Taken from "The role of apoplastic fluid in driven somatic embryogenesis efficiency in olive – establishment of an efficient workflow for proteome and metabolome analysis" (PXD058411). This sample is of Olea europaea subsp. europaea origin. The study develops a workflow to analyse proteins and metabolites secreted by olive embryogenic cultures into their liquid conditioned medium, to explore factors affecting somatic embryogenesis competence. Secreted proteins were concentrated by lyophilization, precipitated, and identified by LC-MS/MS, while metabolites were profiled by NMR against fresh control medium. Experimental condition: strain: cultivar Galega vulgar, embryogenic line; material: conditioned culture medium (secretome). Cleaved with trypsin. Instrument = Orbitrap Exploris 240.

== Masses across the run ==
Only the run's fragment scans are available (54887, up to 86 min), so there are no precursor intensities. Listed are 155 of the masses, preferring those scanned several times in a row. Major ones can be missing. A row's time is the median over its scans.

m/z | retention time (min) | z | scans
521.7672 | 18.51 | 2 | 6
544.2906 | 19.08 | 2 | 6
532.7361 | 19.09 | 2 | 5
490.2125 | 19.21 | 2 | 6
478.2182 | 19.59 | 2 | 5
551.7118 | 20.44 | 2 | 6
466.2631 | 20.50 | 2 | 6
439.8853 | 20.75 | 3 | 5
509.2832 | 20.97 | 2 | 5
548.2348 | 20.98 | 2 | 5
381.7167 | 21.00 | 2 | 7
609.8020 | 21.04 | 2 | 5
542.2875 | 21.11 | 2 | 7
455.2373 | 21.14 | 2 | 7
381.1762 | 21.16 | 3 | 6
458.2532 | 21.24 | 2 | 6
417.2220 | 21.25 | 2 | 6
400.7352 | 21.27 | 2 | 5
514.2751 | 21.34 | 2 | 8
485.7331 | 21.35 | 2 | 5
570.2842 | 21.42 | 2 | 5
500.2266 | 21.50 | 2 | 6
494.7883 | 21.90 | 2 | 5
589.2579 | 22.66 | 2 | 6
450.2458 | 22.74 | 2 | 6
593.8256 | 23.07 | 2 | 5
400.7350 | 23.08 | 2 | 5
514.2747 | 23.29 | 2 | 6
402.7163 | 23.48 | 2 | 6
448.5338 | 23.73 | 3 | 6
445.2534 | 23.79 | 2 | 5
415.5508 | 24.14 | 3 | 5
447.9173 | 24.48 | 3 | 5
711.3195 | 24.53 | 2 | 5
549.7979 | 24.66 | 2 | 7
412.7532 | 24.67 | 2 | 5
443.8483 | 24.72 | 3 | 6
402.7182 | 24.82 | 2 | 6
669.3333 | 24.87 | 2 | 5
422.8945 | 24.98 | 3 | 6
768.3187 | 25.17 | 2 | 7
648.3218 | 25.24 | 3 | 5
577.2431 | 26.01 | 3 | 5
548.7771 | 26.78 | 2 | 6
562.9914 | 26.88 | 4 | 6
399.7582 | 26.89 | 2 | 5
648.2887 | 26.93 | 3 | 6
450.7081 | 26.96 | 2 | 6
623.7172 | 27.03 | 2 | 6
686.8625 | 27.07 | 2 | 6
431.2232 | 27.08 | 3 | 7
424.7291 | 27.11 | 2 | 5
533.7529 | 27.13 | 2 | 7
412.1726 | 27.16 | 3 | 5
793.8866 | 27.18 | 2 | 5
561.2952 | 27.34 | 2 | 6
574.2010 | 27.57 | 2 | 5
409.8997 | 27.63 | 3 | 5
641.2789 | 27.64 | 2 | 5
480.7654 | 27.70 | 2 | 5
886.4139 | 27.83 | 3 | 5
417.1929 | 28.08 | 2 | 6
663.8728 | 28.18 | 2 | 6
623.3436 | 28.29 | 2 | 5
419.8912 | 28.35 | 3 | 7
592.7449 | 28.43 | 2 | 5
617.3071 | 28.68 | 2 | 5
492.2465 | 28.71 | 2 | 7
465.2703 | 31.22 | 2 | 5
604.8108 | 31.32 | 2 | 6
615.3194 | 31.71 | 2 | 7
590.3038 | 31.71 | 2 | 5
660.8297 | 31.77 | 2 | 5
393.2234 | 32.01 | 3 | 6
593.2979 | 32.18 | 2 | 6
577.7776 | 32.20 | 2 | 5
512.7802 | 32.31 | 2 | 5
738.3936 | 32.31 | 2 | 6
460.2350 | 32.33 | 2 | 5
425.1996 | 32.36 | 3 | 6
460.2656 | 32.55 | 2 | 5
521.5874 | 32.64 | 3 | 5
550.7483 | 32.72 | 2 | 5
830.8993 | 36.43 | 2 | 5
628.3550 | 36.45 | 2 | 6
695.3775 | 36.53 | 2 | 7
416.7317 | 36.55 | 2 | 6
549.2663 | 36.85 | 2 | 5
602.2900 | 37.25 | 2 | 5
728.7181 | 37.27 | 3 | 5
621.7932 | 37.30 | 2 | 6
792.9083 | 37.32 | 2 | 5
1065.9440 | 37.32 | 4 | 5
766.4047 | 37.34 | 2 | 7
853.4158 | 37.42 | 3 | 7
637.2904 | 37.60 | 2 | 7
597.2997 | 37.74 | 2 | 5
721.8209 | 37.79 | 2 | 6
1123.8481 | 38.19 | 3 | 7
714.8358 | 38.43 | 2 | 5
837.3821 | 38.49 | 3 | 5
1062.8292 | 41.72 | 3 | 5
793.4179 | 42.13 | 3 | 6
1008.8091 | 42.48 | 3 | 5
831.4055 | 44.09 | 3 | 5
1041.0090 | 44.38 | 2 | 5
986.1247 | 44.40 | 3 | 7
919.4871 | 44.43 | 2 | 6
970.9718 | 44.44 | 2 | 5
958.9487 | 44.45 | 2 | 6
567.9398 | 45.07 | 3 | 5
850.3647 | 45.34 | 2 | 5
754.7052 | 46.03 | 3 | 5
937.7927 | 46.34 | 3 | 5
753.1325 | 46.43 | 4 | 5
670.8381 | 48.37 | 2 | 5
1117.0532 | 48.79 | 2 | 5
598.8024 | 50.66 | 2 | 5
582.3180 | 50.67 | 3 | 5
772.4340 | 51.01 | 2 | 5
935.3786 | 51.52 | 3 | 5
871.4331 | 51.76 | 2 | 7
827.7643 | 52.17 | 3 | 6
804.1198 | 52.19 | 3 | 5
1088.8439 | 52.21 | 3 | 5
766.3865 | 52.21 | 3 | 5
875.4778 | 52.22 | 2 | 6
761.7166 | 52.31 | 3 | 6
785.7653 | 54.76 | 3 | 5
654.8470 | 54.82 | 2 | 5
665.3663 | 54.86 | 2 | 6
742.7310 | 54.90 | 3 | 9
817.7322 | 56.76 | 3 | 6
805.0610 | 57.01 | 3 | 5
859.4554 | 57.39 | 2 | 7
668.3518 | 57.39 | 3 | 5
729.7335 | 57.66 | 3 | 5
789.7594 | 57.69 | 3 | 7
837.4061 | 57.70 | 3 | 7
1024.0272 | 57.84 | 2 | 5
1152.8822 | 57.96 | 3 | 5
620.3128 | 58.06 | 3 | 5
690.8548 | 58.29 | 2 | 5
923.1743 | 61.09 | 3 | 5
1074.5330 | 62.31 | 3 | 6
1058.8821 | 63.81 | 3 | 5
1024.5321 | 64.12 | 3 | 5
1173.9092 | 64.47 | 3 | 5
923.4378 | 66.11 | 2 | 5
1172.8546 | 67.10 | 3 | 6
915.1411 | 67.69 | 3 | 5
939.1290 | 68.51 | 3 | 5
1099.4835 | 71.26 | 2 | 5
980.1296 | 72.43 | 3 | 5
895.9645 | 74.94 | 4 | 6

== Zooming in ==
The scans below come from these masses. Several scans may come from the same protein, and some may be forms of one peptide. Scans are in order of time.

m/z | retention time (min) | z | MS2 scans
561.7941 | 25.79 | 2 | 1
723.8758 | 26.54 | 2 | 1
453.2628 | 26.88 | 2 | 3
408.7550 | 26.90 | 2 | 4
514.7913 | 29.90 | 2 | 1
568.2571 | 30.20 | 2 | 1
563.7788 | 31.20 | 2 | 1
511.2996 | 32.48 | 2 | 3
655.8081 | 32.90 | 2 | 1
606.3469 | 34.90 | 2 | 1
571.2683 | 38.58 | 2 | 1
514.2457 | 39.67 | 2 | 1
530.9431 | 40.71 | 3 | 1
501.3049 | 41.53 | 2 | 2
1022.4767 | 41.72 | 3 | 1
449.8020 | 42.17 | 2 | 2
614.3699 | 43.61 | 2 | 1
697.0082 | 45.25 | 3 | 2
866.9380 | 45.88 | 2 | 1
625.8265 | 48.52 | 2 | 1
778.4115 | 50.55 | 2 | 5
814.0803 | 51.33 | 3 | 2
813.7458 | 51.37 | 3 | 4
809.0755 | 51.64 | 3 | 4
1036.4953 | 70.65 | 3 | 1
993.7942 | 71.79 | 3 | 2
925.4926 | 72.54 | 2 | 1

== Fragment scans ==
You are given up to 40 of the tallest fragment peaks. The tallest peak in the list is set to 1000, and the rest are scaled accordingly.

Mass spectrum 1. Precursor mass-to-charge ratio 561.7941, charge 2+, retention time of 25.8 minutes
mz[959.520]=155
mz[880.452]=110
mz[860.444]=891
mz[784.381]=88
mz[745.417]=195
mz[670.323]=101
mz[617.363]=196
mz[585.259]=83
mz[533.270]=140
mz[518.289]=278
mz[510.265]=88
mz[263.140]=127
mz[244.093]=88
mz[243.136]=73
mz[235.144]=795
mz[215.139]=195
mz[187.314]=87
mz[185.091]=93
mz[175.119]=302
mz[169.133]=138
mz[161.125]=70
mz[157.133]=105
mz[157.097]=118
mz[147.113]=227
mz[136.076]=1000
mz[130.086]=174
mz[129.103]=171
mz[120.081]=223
Call: YVDQVTLER, secure
Assigned peaks: imm. Y at 136.08, y(7) at 860.44, a(2) at 235.14, y(1) at 175.12, y(4) at 518.29, y(5) at 617.36, y(6) at 745.42, int(TL) at 215.14, y(8) at 959.52, b(2) at 263.14, int(DQ) at 244.09, int(LE) at 243.14

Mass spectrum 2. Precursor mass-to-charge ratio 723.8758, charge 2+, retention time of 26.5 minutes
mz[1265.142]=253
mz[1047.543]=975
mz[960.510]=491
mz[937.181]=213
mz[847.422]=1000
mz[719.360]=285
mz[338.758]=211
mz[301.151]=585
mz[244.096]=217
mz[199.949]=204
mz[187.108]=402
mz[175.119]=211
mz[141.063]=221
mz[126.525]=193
Call: VSNVSLGASEQDIK, probable
Assigned peaks: y(8) at 847.42, y(10) at 1047.54, b(3) at 301.15, y(9) at 960.51, b(2) at 187.11, y(6) at 719.36, int(QD) at 244.10

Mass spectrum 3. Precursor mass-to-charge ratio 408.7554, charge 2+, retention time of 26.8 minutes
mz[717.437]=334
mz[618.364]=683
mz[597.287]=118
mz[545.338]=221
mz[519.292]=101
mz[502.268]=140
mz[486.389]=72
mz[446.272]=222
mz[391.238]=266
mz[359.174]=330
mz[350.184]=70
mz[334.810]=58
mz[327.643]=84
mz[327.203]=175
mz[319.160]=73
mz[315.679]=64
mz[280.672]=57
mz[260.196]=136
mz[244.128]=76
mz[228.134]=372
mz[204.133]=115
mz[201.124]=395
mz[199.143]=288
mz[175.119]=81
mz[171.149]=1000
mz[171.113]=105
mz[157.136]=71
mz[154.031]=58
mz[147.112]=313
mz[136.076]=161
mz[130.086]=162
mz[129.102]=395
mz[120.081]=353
Call: VVVQMLK, secure
Assigned peaks: a(2) at 171.15, y(5) at 618.36, y(1)-18 at 129.10, int(VQ) at 228.13, y(6) at 717.44, int(VQM) at 359.17, y(1) at 147.11, b(2) at 199.14, y(3) at 391.24, int(VVQ) at 327.20, y(1)-17 at 130.09, y(4)-17 at 502.27, y(2) at 260.20, y(4) at 519.29

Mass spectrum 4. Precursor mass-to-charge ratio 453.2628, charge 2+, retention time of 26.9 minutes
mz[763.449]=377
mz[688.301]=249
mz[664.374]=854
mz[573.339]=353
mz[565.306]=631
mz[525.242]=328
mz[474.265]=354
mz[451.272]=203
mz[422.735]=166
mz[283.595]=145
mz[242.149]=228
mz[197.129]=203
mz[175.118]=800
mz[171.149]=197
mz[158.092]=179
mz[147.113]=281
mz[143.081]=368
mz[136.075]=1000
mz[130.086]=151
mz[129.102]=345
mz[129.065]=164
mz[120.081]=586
Call: AAVVNLYR, secure
Assigned peaks: imm. Y at 136.08, y(5) at 664.37, y(1) at 175.12, y(4) at 565.31, y(6) at 763.45, b(2) at 143.08, b(3) at 242.15, y(3) at 451.27, y(1)-17 at 158.09

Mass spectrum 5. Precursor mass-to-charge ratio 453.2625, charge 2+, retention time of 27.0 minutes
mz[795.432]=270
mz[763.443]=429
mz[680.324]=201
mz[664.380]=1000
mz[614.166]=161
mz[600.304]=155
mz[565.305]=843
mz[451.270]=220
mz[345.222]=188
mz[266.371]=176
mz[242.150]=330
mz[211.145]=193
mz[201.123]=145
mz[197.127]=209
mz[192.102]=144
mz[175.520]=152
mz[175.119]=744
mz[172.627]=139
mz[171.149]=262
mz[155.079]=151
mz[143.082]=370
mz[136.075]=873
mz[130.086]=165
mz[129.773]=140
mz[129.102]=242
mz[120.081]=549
The same precursor as scan 4 and at about the same time. The peaks in common include that scan's b(2), b(3), y(1), y(3), y(4), y(5) and y(6).
Call: AAVVNLYR, secure
Assigned peaks: y(5) at 664.38, imm. Y at 136.08, y(4) at 565.31, y(1) at 175.12, y(6) at 763.44, b(2) at 143.08, b(3) at 242.15, y(3) at 451.27

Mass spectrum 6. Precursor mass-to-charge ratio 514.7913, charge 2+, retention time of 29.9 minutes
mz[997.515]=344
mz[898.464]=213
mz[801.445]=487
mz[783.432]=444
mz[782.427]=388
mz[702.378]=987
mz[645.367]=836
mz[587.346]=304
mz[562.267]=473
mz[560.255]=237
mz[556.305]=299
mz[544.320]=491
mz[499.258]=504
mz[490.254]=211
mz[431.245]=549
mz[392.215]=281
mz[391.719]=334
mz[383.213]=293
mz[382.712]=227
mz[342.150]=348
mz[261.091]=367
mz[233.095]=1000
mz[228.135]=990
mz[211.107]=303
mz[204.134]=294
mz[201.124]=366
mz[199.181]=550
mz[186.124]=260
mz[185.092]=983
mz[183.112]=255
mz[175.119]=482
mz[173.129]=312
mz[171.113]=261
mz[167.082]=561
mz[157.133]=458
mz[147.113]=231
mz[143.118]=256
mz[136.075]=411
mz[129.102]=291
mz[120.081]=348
Call: INVN[+0.9840]GVNLGK, secure
Assigned peaks: b(2) at 228.14, y(7) at 702.38, b(5) at 499.26, y(8) at 801.45, y(6) at 587.35, b(2)-17 at 211.11, y(2) at 204.13, y(1)-18 at 129.10, y(2)-18 at 186.12, y(1) at 147.11, y(9)-17 at 898.46

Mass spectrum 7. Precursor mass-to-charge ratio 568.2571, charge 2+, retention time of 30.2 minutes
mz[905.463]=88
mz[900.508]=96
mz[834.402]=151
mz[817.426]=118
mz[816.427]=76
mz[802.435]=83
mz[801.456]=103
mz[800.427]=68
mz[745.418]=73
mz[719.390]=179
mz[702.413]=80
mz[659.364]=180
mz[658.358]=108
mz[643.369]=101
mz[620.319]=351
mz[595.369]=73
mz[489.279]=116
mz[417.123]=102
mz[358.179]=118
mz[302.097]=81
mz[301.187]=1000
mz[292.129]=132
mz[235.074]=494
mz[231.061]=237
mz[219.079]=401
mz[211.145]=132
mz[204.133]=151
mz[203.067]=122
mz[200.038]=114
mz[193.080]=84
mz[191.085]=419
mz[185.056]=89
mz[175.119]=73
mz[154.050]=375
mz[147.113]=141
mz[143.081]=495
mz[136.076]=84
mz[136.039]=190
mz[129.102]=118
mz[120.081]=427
Call: DDADVMSNLR, secure
Assigned peaks: y(5) at 620.32, b(2) at 231.06, y(6) at 719.39, y(7) at 834.40, a(2) at 203.07, y(4) at 489.28, b(4) at 417.12, y(8) at 905.46, b(3) at 302.10, y(1) at 175.12

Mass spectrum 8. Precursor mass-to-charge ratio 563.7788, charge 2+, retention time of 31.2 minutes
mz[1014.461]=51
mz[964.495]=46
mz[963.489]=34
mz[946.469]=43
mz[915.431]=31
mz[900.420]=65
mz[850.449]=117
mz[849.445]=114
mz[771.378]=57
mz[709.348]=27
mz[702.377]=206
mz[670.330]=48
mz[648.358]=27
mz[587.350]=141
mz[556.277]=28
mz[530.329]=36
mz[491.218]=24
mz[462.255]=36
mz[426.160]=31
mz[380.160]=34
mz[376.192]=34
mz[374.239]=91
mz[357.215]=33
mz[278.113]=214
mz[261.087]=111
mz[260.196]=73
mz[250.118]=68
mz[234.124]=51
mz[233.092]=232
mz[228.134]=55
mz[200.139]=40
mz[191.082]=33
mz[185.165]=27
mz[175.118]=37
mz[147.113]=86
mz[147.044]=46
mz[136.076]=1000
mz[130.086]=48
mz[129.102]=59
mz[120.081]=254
Call: YNFN[+0.9840]GGVNIK, secure
Assigned peaks: imm. Y at 136.08, imm. F at 120.08, b(2) at 278.11, y(7) at 702.38, y(6) at 587.35, y(8)+i at 850.45, y(8) at 849.45, b(2)-17 at 261.09, y(3) at 374.24, y(1) at 147.11, y(2) at 260.20, a(2) at 250.12, y(1)-18 at 129.10, int(NI) at 228.13, y(1)-17 at 130.09, y(9)-17 at 946.47, int(NI-28) at 200.14, y(5) at 530.33, y(9) at 963.49, y(3)-17 at 357.22

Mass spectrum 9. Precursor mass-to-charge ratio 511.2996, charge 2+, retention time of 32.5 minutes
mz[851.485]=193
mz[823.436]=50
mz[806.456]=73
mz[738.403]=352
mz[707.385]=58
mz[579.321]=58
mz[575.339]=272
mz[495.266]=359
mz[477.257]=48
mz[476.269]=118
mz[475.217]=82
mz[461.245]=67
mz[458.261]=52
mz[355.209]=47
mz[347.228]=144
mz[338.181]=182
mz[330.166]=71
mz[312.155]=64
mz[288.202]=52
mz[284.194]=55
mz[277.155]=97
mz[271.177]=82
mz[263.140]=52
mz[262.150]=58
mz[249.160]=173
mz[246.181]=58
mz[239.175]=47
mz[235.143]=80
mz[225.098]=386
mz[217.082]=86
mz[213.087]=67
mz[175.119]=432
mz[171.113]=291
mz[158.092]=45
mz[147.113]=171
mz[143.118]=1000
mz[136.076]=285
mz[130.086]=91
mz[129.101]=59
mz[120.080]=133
Call: GILYVETVK, secure
Assigned peaks: a(2) at 143.12, y(6) at 738.40, b(2) at 171.11, imm. Y at 136.08, y(5) at 575.34, y(7) at 851.49, int(LY-28) at 249.16, y(1) at 147.11, y(3) at 347.23, y(4) at 476.27, int(LY) at 277.16, y(1)-17 at 130.09, int(YV-28) at 235.14, int(VET) at 330.17, int(VET-18) at 312.16, y(1)-18 at 129.10, y(2) at 246.18, b(3) at 284.19, int(YV) at 263.14, y(4)-18 at 458.26

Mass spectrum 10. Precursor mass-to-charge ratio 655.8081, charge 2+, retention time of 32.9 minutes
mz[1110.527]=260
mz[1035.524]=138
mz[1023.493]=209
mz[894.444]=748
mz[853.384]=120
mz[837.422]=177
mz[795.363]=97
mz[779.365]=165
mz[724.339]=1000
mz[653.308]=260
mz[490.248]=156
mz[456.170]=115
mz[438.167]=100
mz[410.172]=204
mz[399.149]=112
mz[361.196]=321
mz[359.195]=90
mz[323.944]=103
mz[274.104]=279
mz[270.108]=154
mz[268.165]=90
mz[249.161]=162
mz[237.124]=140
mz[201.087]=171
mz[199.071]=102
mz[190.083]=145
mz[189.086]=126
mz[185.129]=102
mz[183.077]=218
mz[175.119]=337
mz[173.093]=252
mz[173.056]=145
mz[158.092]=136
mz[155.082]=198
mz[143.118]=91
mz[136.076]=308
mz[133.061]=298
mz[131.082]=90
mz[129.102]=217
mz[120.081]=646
Call: EASEGIAYEWR, secure
Assigned peaks: y(5) at 724.34, y(7) at 894.44, y(1) at 175.12, y(2) at 361.20, imm. Y at 136.08, int(SEG) at 274.10, y(4) at 653.31, y(9) at 1110.53, a(2) at 173.09, b(2)-18 at 183.08, y(8) at 1023.49, y(6) at 837.42, b(2) at 201.09, y(3) at 490.25, b(3)-18 at 270.11, y(1)-17 at 158.09, b(5)-18 at 456.17, b(4)-18 at 399.15, int(IA) at 185.13

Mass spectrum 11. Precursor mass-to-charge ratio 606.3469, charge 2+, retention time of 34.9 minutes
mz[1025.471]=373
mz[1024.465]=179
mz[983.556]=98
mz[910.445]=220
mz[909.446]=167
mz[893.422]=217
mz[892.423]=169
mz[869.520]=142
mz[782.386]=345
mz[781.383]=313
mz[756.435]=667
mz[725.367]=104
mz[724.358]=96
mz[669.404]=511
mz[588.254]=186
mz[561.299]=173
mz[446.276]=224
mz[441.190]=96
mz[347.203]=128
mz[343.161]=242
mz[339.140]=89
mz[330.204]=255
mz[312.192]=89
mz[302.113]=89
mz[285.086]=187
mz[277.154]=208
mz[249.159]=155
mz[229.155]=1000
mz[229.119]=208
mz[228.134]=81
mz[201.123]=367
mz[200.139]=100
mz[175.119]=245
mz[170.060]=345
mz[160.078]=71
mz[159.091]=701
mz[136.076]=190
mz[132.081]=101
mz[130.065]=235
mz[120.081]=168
Call: DLNISPVVQAR, probable
Assigned peaks: y(7) at 756.44, y(6) at 669.40, a(2) at 201.12, y(1) at 175.12, b(3) at 343.16, b(2) at 229.12, y(8) at 869.52, y(9) at 983.56
Likely interfering peptide: WDQGYDVTAR (2+), giving b(2) at 302.11, y(3) at 347.20, y(5) at 561.30, y(6) at 724.36, y(7) at 781.38, y(8) at 909.45, y(9) at 1024.47

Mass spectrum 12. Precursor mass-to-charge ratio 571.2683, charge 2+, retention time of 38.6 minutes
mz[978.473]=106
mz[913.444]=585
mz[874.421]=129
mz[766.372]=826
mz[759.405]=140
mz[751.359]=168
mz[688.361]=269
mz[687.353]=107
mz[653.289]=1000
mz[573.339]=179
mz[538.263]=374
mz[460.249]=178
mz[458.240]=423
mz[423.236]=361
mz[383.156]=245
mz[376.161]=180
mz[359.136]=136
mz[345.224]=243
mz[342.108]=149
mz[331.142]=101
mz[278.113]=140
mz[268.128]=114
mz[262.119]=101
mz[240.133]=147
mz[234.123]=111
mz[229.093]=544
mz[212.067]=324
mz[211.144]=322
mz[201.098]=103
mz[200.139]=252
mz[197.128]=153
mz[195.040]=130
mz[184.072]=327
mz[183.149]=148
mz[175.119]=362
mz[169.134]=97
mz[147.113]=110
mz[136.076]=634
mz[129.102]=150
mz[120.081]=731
Call: NNFIDDFTR, secure
Assigned peaks: y(5) at 653.29, y(6) at 766.37, imm. F at 120.08, y(7) at 913.44, b(2) at 229.09, y(4) at 538.26, y(1) at 175.12, y(3) at 423.24, b(2)-17 at 212.07, b(3) at 376.16, b(3)-17 at 359.14, int(NF-28) at 234.12, a(2) at 201.10, int(NF) at 262.12

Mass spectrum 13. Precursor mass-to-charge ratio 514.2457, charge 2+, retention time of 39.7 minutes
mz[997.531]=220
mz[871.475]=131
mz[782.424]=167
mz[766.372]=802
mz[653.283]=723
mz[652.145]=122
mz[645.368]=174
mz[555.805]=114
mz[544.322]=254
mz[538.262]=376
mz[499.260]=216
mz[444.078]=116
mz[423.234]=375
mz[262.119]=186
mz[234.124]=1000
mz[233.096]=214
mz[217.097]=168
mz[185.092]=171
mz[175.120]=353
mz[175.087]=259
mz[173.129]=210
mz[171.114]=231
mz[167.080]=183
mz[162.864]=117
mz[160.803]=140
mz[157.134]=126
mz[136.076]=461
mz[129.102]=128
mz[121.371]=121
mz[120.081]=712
Relative to scan 12, this peptide measures about 114.05 Da lighter. The peaks in common include scan 12's y(1), y(3), y(4), y(5) and y(6). Moved by the same mass: scan 12's b(3) to 262.12 (b(2) here).
Call: NFIDDFTR, secure
Assigned peaks: a(2) at 234.12, y(6) at 766.37, y(5) at 653.28, imm. F at 120.08, y(4) at 538.26, y(3) at 423.23, y(1) at 175.12, b(2) at 262.12

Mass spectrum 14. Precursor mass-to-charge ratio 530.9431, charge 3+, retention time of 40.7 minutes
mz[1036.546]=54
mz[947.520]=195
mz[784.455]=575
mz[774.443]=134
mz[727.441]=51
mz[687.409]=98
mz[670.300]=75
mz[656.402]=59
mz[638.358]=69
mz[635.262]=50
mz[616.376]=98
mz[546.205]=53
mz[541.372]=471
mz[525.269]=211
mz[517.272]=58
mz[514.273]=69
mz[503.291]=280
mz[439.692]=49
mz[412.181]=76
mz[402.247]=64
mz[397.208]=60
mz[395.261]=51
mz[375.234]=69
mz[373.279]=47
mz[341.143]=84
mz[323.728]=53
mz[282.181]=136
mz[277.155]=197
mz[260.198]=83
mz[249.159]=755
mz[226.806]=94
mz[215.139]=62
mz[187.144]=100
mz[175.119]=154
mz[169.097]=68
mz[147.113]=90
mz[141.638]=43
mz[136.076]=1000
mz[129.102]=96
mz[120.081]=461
Call: LTDPQDFSAIQSLR, secure
Assigned peaks: imm. F at 120.08, y(4) at 503.29, parent-17^3 at 525.27, y(1) at 175.12, y(7) at 774.44, a(2) at 187.14, y(5) at 616.38, y(6) at 687.41, int(DPQ) at 341.14, b(6) at 670.30, y(3) at 375.23, b(2) at 215.14, y(9) at 1036.55

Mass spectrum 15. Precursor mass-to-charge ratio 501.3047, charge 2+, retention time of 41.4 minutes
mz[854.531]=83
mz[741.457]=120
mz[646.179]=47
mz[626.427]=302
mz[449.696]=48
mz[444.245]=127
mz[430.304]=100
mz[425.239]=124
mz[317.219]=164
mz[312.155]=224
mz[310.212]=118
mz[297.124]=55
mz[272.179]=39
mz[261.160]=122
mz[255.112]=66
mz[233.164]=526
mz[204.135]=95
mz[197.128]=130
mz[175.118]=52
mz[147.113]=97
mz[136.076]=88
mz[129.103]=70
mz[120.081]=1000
Call: FLDPVILGK, secure
Assigned peaks: imm. F at 120.08, a(2) at 233.16, y(6) at 626.43, int(DPV) at 312.16, y(3) at 317.22, int(PV) at 197.13, int(LDPV) at 425.24, b(2) at 261.16, y(7) at 741.46, int(PVI) at 310.21, y(4) at 430.30, y(1) at 147.11, y(2) at 204.14, y(8) at 854.53, y(1)-18 at 129.10

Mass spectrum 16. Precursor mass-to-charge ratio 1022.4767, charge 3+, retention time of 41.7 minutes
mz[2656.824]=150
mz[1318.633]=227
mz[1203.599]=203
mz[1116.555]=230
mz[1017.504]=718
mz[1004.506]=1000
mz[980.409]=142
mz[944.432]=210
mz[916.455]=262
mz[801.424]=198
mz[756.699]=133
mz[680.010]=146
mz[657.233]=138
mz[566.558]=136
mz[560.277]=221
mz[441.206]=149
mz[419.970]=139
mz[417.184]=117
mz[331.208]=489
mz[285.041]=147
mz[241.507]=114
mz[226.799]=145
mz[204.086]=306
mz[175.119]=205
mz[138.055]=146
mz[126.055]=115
Call: TASMSGTGSTLLAPTNQEDSVTDQLNN[+0.9840]GVR, probable
Assigned peaks: y(9) at 1017.50, y(3) at 331.21, y(8) at 916.46, y(10) at 1116.56, y(12) at 1318.63, y(5) at 560.28, y(17)^2 at 944.43, y(1) at 175.12, y(11) at 1203.60, y(7) at 801.42, int(PTNQ) at 441.21

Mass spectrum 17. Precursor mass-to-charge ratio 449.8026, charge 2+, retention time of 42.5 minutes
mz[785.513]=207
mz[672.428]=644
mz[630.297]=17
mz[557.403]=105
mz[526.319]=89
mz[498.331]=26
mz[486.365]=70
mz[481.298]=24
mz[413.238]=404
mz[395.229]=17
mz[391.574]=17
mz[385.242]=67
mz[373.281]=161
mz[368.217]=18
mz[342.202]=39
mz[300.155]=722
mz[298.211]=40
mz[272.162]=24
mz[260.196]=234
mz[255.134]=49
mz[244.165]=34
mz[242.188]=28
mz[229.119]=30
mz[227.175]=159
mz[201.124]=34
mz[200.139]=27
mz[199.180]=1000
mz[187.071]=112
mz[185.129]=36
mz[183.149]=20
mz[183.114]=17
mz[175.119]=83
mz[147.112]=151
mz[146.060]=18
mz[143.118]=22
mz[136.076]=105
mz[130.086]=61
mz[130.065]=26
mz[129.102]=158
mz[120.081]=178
Call: LIDALLLK, secure
Assigned peaks: a(2) at 199.18, int(IDA) at 300.16, y(6) at 672.43, b(4) at 413.24, y(2) at 260.20, y(7) at 785.51, y(3) at 373.28, b(2) at 227.18, y(1)-18 at 129.10, y(1) at 147.11, int(DA) at 187.07, y(5) at 557.40, b(5) at 526.32, y(4) at 486.37, a(4) at 385.24, y(1)-17 at 130.09, int(ALL) at 298.21, b(3) at 342.20, int(AL) at 185.13, int(ID-28) at 201.12, int(ID) at 229.12, y(2)-18 at 242.19, a(5) at 498.33, b(4)-18 at 395.23

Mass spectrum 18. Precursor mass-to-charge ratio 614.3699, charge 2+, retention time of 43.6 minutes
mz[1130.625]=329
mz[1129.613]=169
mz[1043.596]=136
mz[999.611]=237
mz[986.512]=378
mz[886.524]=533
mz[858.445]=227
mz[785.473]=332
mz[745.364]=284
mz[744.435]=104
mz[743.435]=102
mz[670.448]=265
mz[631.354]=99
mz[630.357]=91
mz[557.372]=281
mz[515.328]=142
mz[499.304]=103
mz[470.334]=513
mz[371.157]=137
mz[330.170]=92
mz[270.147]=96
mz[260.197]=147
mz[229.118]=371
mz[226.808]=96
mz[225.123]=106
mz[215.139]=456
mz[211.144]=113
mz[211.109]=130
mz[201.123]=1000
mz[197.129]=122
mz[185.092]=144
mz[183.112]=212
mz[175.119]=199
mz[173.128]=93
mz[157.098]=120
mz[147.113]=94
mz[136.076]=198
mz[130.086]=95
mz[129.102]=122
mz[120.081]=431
Call: EVLTDLSPIIK, probable
Assigned peaks: a(2) at 201.12, y(8) at 886.52, y(4) at 470.33, int(LT) at 215.14, b(2) at 229.12, y(7) at 785.47, y(5) at 557.37, y(6) at 670.45, y(9) at 999.61, y(2) at 260.20, int(SP) at 185.09, b(2)-18 at 211.11, y(1)-18 at 129.10, int(LT-18) at 197.13, int(SP-28) at 157.10, int(PI) at 211.14, y(1)-17 at 130.09, y(1) at 147.11

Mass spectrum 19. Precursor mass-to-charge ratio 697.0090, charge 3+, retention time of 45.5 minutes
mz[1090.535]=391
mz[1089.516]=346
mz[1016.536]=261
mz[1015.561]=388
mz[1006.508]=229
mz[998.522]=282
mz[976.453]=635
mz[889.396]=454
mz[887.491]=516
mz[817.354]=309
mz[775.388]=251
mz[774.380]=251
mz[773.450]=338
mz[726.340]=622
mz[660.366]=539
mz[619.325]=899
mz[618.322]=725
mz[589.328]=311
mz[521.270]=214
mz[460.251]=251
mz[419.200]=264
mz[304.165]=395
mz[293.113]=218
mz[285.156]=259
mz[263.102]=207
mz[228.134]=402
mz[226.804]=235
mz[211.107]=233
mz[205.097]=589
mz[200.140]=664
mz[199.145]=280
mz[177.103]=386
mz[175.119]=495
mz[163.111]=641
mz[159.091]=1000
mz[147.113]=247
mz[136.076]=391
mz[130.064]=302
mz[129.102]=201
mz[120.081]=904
Call: none found

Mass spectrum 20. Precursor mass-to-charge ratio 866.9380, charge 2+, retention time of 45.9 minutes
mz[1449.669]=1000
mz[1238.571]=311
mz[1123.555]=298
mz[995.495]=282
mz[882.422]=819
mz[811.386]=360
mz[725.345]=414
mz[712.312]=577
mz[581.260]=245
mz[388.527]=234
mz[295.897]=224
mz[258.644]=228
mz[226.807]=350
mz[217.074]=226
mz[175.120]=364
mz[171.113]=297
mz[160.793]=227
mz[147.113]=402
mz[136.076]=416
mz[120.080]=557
Call: VAIPNDQLAVMGSFDR, secure
Assigned peaks: y(13) at 1449.67, y(8) at 882.42, y(6) at 712.31, imm. F at 120.08, y(13)^2 at 725.35, y(1) at 175.12, y(7) at 811.39, y(11) at 1238.57, y(10) at 1123.56, b(2) at 171.11, y(9) at 995.50, y(5) at 581.26

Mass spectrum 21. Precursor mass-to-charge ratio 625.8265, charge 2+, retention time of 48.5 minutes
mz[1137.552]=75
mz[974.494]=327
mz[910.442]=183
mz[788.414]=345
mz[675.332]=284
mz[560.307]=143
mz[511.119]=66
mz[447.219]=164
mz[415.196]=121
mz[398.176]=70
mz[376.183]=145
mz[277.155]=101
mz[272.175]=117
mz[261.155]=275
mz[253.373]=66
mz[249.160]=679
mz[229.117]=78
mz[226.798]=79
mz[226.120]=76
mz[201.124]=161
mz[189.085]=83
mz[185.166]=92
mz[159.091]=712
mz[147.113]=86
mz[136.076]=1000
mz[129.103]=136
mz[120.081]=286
Call: LYWLDLADNK, secure
Assigned peaks: imm. Y at 136.08, imm. W at 159.09, a(2) at 249.16, y(7) at 788.41, y(8) at 974.49, y(6) at 675.33, y(2) at 261.16, y(4) at 447.22, int(LD-28) at 201.12, y(3) at 376.18, y(5) at 560.31, y(1)-18 at 129.10, int(WLD) at 415.20, b(2) at 277.16, y(1) at 147.11, int(LD) at 229.12, y(9) at 1137.55

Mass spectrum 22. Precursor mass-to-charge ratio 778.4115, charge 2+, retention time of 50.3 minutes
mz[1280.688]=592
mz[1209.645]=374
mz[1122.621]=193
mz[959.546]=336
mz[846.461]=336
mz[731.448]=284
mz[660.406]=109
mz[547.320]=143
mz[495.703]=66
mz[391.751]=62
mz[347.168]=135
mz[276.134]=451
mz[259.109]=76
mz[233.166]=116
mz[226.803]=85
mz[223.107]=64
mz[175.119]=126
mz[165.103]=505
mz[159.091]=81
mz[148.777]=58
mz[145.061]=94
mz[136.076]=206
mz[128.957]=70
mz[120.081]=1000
Call: FQASYLDALSTAIR, secure
Assigned peaks: imm. F at 120.08, y(12) at 1280.69, b(2) at 276.13, y(11) at 1209.65, y(9) at 959.55, y(8) at 846.46, y(7) at 731.45, imm. Y at 136.08, y(10) at 1122.62, y(5) at 547.32, b(3) at 347.17, y(1) at 175.12, y(6) at 660.41, b(2)-17 at 259.11

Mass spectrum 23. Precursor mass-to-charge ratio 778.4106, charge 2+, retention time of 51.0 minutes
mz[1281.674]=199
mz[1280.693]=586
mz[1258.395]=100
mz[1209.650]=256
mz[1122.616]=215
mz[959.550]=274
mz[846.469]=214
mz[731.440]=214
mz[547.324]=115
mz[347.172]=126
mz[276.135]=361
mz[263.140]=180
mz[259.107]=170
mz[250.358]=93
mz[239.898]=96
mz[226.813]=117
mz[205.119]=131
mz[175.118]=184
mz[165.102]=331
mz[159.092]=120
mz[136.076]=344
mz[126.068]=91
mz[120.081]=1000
The same precursor as scan 22. Recurring here: scan 22's y(1), y(5), y(7), y(8), y(9), y(10), y(11) and y(12).
Call: FQASYLDALSTAIR, secure
Assigned peaks: imm. F at 120.08, y(12) at 1280.69, b(2) at 276.14, imm. Y at 136.08, y(9) at 959.55, y(11) at 1209.65, y(10) at 1122.62, y(8) at 846.47, y(7) at 731.44, y(1) at 175.12, b(2)-17 at 259.11, b(3) at 347.17, y(5) at 547.32

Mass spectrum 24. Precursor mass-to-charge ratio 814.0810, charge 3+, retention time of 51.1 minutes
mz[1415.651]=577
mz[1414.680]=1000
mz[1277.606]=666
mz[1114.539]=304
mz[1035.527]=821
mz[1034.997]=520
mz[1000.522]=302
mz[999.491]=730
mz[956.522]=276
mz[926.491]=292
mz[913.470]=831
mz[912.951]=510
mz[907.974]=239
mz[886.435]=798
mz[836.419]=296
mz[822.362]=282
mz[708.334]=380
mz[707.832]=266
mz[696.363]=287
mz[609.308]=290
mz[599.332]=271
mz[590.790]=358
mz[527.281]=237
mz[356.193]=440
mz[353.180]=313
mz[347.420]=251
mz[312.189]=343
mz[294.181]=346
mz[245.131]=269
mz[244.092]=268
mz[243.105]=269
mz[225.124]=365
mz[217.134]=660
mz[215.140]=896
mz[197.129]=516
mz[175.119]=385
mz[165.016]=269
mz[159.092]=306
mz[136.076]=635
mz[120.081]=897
Call: EIQPFPTLVHYDIPQDLEER selected as M+1, probable
Assigned peaks: y(11) at 1414.68, imm. F at 120.08, a(2) at 215.14, y(7) at 886.44, y(8) at 999.49, y(10) at 1277.61, imm. Y at 136.08, y(15)^2 at 912.95, y(1) at 175.12, y(11)^2+i at 708.33, b(2)-18 at 225.12, int(PTL-18) at 294.18, int(PTL) at 312.19, b(3)-18 at 353.18, y(9) at 1114.54, b(8) at 926.49, int(QD) at 244.09, y(11)^2 at 707.83

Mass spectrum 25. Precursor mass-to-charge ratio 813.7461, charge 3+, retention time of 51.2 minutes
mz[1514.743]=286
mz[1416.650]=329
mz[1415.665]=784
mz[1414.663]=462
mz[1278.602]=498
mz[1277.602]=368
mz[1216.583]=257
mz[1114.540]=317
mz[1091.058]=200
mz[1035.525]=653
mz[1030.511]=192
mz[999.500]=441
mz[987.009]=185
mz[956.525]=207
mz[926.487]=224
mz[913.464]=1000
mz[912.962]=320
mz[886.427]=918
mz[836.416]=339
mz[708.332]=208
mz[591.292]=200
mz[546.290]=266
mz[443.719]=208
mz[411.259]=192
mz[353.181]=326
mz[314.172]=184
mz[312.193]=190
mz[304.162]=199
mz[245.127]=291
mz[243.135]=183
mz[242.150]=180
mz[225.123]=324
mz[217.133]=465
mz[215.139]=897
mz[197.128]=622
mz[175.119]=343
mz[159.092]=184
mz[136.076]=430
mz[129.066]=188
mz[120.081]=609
Call: EIQPFPTLVHYDIPQDLEER, secure
Assigned peaks: y(7) at 886.43, a(2) at 215.14, y(11)+i at 1415.67, imm. F at 120.08, y(10)+i at 1278.60, int(PF-28) at 217.13, y(11) at 1414.66, imm. Y at 136.08, y(10) at 1277.60, y(1) at 175.12, b(3)-18 at 353.18, b(2)-18 at 225.12, y(15)^2 at 912.96, y(9) at 1114.54, int(PF) at 245.13, y(4) at 546.29, y(7)^2 at 443.72, y(2) at 304.16, int(PTLV) at 411.26, int(PTL) at 312.19, b(2) at 243.14, int(IQ) at 242.15

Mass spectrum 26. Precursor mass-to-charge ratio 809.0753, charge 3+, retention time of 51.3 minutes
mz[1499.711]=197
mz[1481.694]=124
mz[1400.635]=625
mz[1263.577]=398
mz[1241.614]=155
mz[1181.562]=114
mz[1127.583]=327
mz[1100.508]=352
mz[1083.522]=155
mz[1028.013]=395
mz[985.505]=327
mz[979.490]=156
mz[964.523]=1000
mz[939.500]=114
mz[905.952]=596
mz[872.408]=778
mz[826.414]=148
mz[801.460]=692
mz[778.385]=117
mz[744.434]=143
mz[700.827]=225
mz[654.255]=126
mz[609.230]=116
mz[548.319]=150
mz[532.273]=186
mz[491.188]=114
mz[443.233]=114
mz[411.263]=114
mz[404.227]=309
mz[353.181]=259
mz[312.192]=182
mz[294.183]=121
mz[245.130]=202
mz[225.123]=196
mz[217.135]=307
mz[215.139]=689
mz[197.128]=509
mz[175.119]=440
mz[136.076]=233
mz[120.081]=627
Call: EIQPFPTLVHYDIPQDLEDR, secure
Assigned peaks: y(7) at 872.41, a(2) at 215.14, imm. F at 120.08, y(11) at 1400.64, y(15)^2 at 905.95, y(1) at 175.12, y(10) at 1263.58, y(17)^2 at 1028.01, y(9) at 1100.51, y(8) at 985.51, int(PF-28) at 217.14, b(3)-18 at 353.18, imm. Y at 136.08, y(11)^2 at 700.83, int(PF) at 245.13, y(12) at 1499.71, b(2)-18 at 225.12, y(4) at 532.27, int(PTL) at 312.19, y(16)^2 at 979.49, y(18)-17^2 at 1083.52, int(PTLVH) at 548.32, y(12)-18 at 1481.69, int(PTL-18) at 294.18, int(PTLV) at 411.26

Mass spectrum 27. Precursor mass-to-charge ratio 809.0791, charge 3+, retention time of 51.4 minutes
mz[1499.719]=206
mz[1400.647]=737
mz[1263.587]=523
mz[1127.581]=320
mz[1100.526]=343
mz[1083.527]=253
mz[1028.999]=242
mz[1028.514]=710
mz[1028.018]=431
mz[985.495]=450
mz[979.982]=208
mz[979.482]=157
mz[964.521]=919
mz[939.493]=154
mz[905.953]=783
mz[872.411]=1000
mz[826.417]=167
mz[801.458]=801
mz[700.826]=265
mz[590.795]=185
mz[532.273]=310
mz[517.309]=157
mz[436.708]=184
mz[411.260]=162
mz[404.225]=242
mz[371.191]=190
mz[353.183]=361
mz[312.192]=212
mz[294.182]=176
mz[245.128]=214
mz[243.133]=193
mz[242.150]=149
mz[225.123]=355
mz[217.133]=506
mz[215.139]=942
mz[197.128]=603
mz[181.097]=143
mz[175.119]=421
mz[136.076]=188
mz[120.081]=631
Same precursor as scan 26 and at about the same time. Recurring here: scan 26's y(9), y(10), y(11), y(11)^2, y(12), y(15)^2, y(16)^2 and y(17)^2.
Call: EIQPFPTLVHYDIPQDLEDR, secure
Assigned peaks: y(7) at 872.41, a(2) at 215.14, y(15)^2 at 905.95, y(11) at 1400.65, y(17)^2+i at 1028.51, imm. F at 120.08, y(10) at 1263.59, int(PF-28) at 217.13, y(8) at 985.50, y(17)^2 at 1028.02, y(1) at 175.12, b(3)-18 at 353.18, b(2)-18 at 225.12, y(9) at 1100.53, y(4) at 532.27, y(11)^2 at 700.83, y(18)-17^2 at 1083.53, int(PF) at 245.13, int(PTL) at 312.19, y(16)^2+i at 979.98, y(12) at 1499.72, b(2) at 243.13, b(3) at 371.19, imm. Y at 136.08, y(7)^2 at 436.71, int(PTL-18) at 294.18, int(PTLV) at 411.26, y(16)^2 at 979.48, int(IQ) at 242.15

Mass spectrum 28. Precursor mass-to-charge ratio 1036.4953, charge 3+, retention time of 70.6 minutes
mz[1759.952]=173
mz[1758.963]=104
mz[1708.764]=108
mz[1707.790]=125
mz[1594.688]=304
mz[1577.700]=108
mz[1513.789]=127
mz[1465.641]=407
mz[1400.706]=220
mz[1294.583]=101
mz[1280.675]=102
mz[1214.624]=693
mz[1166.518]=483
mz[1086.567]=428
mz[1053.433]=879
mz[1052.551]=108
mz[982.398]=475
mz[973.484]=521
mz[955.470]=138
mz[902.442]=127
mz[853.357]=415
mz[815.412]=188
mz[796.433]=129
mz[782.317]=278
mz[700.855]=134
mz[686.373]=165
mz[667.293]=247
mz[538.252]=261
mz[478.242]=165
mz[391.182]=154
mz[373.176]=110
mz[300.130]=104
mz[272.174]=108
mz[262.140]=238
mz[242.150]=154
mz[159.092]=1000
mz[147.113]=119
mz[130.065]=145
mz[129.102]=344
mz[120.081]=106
Call: KIEDSIESAIQWLEGNQLAEADEFEDK, secure
Assigned peaks: imm. W at 159.09, y(9) at 1053.43, b(11) at 1214.62, b(9) at 973.48, y(10) at 1166.52, y(8) at 982.40, b(10) at 1086.57, y(7) at 853.36, y(13) at 1465.64, y(1)-18 at 129.10, y(14) at 1594.69, y(6) at 782.32, y(4) at 538.25, y(5) at 667.29, y(2) at 262.14, b(12) at 1400.71, b(7) at 815.41, b(9)-18^2 at 478.24, b(6) at 686.37, int(IQ) at 242.15, y(3) at 391.18, b(9)-18 at 955.47, b(12)^2 at 700.86, b(8) at 902.44, b(13) at 1513.79, y(1) at 147.11, imm. F at 120.08, int(GNQ) at 300.13, y(11) at 1294.58

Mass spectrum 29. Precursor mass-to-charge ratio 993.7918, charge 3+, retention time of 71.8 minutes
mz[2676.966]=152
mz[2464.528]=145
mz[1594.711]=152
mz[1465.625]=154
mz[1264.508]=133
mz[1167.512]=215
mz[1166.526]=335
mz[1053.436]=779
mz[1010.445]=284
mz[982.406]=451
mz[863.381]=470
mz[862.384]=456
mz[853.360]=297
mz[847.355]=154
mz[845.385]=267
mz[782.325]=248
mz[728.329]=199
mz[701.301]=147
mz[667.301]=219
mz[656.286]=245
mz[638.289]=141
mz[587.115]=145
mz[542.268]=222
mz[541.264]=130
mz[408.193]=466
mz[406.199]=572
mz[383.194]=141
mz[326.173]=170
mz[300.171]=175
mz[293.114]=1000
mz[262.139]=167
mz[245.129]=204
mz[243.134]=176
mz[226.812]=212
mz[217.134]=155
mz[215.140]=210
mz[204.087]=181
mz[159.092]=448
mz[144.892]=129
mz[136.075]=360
Compared with scan 28, this peptide measures about 128.11 Da lighter. Recurring here: scan 28's y(5), y(6), y(7), y(8), y(9), y(10), y(13) and y(14). Moved by the same mass: that scan's b(9) to 845.39 (b(8) here).
Call: IEDSIESAIQWLEGNQLAEADEFEDK, probable
Assigned peaks: y(9) at 1053.44, y(8) at 982.41, imm. W at 159.09, y(10) at 1166.53, y(7) at 853.36, b(8) at 845.39, y(6) at 782.33, y(5) at 667.30, a(2) at 215.14, b(2) at 243.13, y(2) at 262.14, y(13) at 1465.63, y(14) at 1594.71

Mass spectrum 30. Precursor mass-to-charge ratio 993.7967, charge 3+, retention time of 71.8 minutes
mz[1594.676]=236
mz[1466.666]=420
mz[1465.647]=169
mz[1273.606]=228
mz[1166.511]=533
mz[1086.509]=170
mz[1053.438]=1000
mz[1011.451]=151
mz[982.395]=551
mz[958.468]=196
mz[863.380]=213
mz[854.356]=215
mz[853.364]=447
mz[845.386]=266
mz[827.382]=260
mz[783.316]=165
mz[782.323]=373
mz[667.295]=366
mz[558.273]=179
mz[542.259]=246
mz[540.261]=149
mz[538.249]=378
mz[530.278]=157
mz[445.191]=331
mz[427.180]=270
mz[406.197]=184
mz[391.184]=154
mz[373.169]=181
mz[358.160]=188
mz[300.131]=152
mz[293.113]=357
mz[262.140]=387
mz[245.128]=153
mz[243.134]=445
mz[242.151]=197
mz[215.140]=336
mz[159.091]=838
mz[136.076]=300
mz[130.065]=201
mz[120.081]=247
Same precursor as scan 29 and at about the same time. The peaks in common include that scan's y(5), y(6), y(7), y(8), y(9), y(10), y(13) and y(14).
Call: IEDSIESAIQWLEGNQLAEADEFEDK, secure
Assigned peaks: y(9) at 1053.44, imm. W at 159.09, y(8) at 982.40, y(10) at 1166.51, y(7) at 853.36, b(2) at 243.13, y(2) at 262.14, y(4) at 538.25, y(6) at 782.32, y(5) at 667.30, a(2) at 215.14, b(4) at 445.19, y(7)^2 at 427.18, b(8) at 845.39, b(8)-18 at 827.38, imm. F at 120.08, y(14) at 1594.68, int(IQ) at 242.15, b(9) at 958.47, b(3) at 358.16, y(3)-18 at 373.17, b(5) at 558.27, y(13) at 1465.65, a(5) at 530.28, y(3) at 391.18, int(GNQ) at 300.13, y(17)^2 at 1011.45, b(5)-18 at 540.26

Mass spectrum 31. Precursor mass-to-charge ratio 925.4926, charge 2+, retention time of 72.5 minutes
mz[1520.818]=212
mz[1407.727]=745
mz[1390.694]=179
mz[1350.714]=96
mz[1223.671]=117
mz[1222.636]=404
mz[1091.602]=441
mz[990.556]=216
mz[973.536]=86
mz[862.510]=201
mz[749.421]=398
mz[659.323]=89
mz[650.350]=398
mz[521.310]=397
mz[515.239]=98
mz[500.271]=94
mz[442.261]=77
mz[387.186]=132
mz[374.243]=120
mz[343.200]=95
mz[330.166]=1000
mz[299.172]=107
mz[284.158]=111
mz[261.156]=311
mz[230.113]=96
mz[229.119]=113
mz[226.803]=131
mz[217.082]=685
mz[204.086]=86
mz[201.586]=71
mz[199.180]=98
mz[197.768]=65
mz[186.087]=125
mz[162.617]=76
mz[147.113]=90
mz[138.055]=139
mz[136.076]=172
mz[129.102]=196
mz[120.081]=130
Call: TDILGQMTQIVEFLNK, secure
Assigned peaks: b(3) at 330.17, y(12) at 1407.73, b(2) at 217.08, y(9) at 1091.60, y(10) at 1222.64, y(5) at 650.35, y(6) at 749.42, y(4) at 521.31, y(2) at 261.16, y(8) at 990.56, y(13) at 1520.82, y(7) at 862.51, y(1)-18 at 129.10, y(12)-17 at 1390.69, imm. F at 120.08, int(GQ) at 186.09, y(3) at 374.24, int(DI) at 229.12, int(LGQ) at 299.17, int(TQ) at 230.11, y(11) at 1350.71, int(TQI) at 343.20, b(5) at 500.27, y(1) at 147.11, y(8)-17 at 973.54

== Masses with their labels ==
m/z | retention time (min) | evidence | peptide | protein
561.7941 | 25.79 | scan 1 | YVDQVTLER | Beta-glucosidase 46-like (A0A8S0UYD8)
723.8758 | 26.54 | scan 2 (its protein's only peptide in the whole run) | VSNVSLGASEQDIK | Protein vip1 (A0A8S0T4I7) (rests on one peptide)
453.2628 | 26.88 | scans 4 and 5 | AAVVNLYR | Beta-glucosidase 46-like (A0A8S0UYD8)
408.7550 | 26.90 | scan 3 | VVVQMLK | glucan endo-1,3-beta-D-glucosidase (A0A8S0U9X9)
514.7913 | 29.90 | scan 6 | INVN[+0.9840]GVNLGK | non-specific serine/threonine protein kinase (A0A8S0PWQ1)
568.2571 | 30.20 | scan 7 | DDADVMSNLR | non-specific serine/threonine protein kinase (A0A8S0PWQ1)
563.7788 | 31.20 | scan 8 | YNFN[+0.9840]GGVNIK | glucan endo-1,3-beta-D-glucosidase (A0A8S0U9X9)
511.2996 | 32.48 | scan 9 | GILYVETVK | 2-hydroxyisoflavanone dehydratase-like (A0A8S0SRF7)
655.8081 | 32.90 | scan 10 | EASEGIAYEWR | PI-PLC X domain-containing At5g67130-like isoform X1 (A0A8S0PF27)
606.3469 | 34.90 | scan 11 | DLNISPVVQAR | 2-hydroxyisoflavanone dehydratase-like (A0A8S0SRF7)
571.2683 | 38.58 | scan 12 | NNFIDDFTR | non-specific serine/threonine protein kinase (A0A8S0TZH1)
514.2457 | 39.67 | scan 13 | NFIDDFTR | non-specific serine/threonine protein kinase (A0A8S0TZH1)
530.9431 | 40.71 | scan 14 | LTDPQDFSAIQSLR | non-specific serine/threonine protein kinase (A0A8S0TZH1)
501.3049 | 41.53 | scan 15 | FLDPVILGK | Beta-glucosidase 46-like (A0A8S0UYD8)
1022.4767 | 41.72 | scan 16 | TASMSGTGSTLLAPTNQEDSVTDQLNN[+0.9840]GVR | PI-PLC X domain-containing At5g67130-like isoform X1 (A0A8S0PF27)
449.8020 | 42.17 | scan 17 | LIDALLLK | a variant or close relative of Beta-glucosidase 46-like (A0A8S0UYD8)
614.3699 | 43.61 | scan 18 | EVLTDLSPIIK | 2-hydroxyisoflavanone dehydratase-like (A0A8S0SRF7)
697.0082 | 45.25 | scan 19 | unknown | -
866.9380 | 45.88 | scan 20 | VAIPNDQLAVMGSFDR | glucan endo-1,3-beta-D-glucosidase (A0A8S0U9X9)
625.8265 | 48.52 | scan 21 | LYWLDLADNK | non-specific serine/threonine protein kinase (A0A8S0TZH1)
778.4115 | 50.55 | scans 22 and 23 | FQASYLDALSTAIR | Beta-glucosidase 46-like (A0A8S0UYD8)
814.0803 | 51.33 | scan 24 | EIQPFPTLVHYDIPQDLEER selected as M+1 | a variant or close relative of Beta-glucosidase 46-like (A0A8S0UYD8)
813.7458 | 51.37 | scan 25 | EIQPFPTLVHYDIPQDLEER | a variant or close relative of Beta-glucosidase 46-like (A0A8S0UYD8)
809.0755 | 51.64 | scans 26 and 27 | EIQPFPTLVHYDIPQDLEDR | Beta-glucosidase 46-like (A0A8S0UYD8)
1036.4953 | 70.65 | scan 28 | KIEDSIESAIQWLEGNQLAEADEFEDK | Heat shock cognate 70 kDa 2-like (A0A8S0PN01)
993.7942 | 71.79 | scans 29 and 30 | IEDSIESAIQWLEGNQLAEADEFEDK | Heat shock cognate 70 kDa 2-like (A0A8S0PN01)
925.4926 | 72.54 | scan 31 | TDILGQMTQIVEFLNK | glucan endo-1,3-beta-D-glucosidase (A0A8S0U9X9)

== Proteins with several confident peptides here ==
- Scans 1, 4, 5, 15, 17, 22, 23, 24, 25, 26 and 27: 7 peptides of Beta-glucosidase 46-like (OLEA9_A071571, A0A8S0UYD8) or of its close relatives.
- Scans 3, 8, 20 and 31: 4 peptides of glucan endo-1,3-beta-D-glucosidase (OLEA9_A092527, A0A8S0U9X9). These scans cover residues 36-42, 71-86, 98-107 and 175-190 of its 472 residues.
- Scans 6 and 7: 2 peptides of non-specific serine/threonine protein kinase (OLEA9_A028847, A0A8S0PWQ1). These scans cover residues 23-32 and 361-370 of its 924 residues.
- Scans 9, 11 and 18: 3 peptides of 2-hydroxyisoflavanone dehydratase-like (OLEA9_A106148, A0A8S0SRF7). These scans cover residues 8-18, 49-59 and 271-279 of its 322 residues.
- Scans 10 and 16: 2 peptides of PI-PLC X domain-containing At5g67130-like isoform X1 (OLEA9_A073196, A0A8S0PF27). These scans cover residues 88-117 and 231-241 of its 409 residues.
- Scans 12, 13, 14 and 21: 4 peptides of non-specific serine/threonine protein kinase (OLEA9_A078573, A0A8S0TZH1). These scans cover residues 29-42, 169-178 and 375-383 of its 959 residues.
- Scans 28, 29 and 30: 2 peptides of Heat shock cognate 70 kDa 2-like (OLEA9_A027988, A0A8S0PN01). These scans cover residues 575-601 of its 650 residues.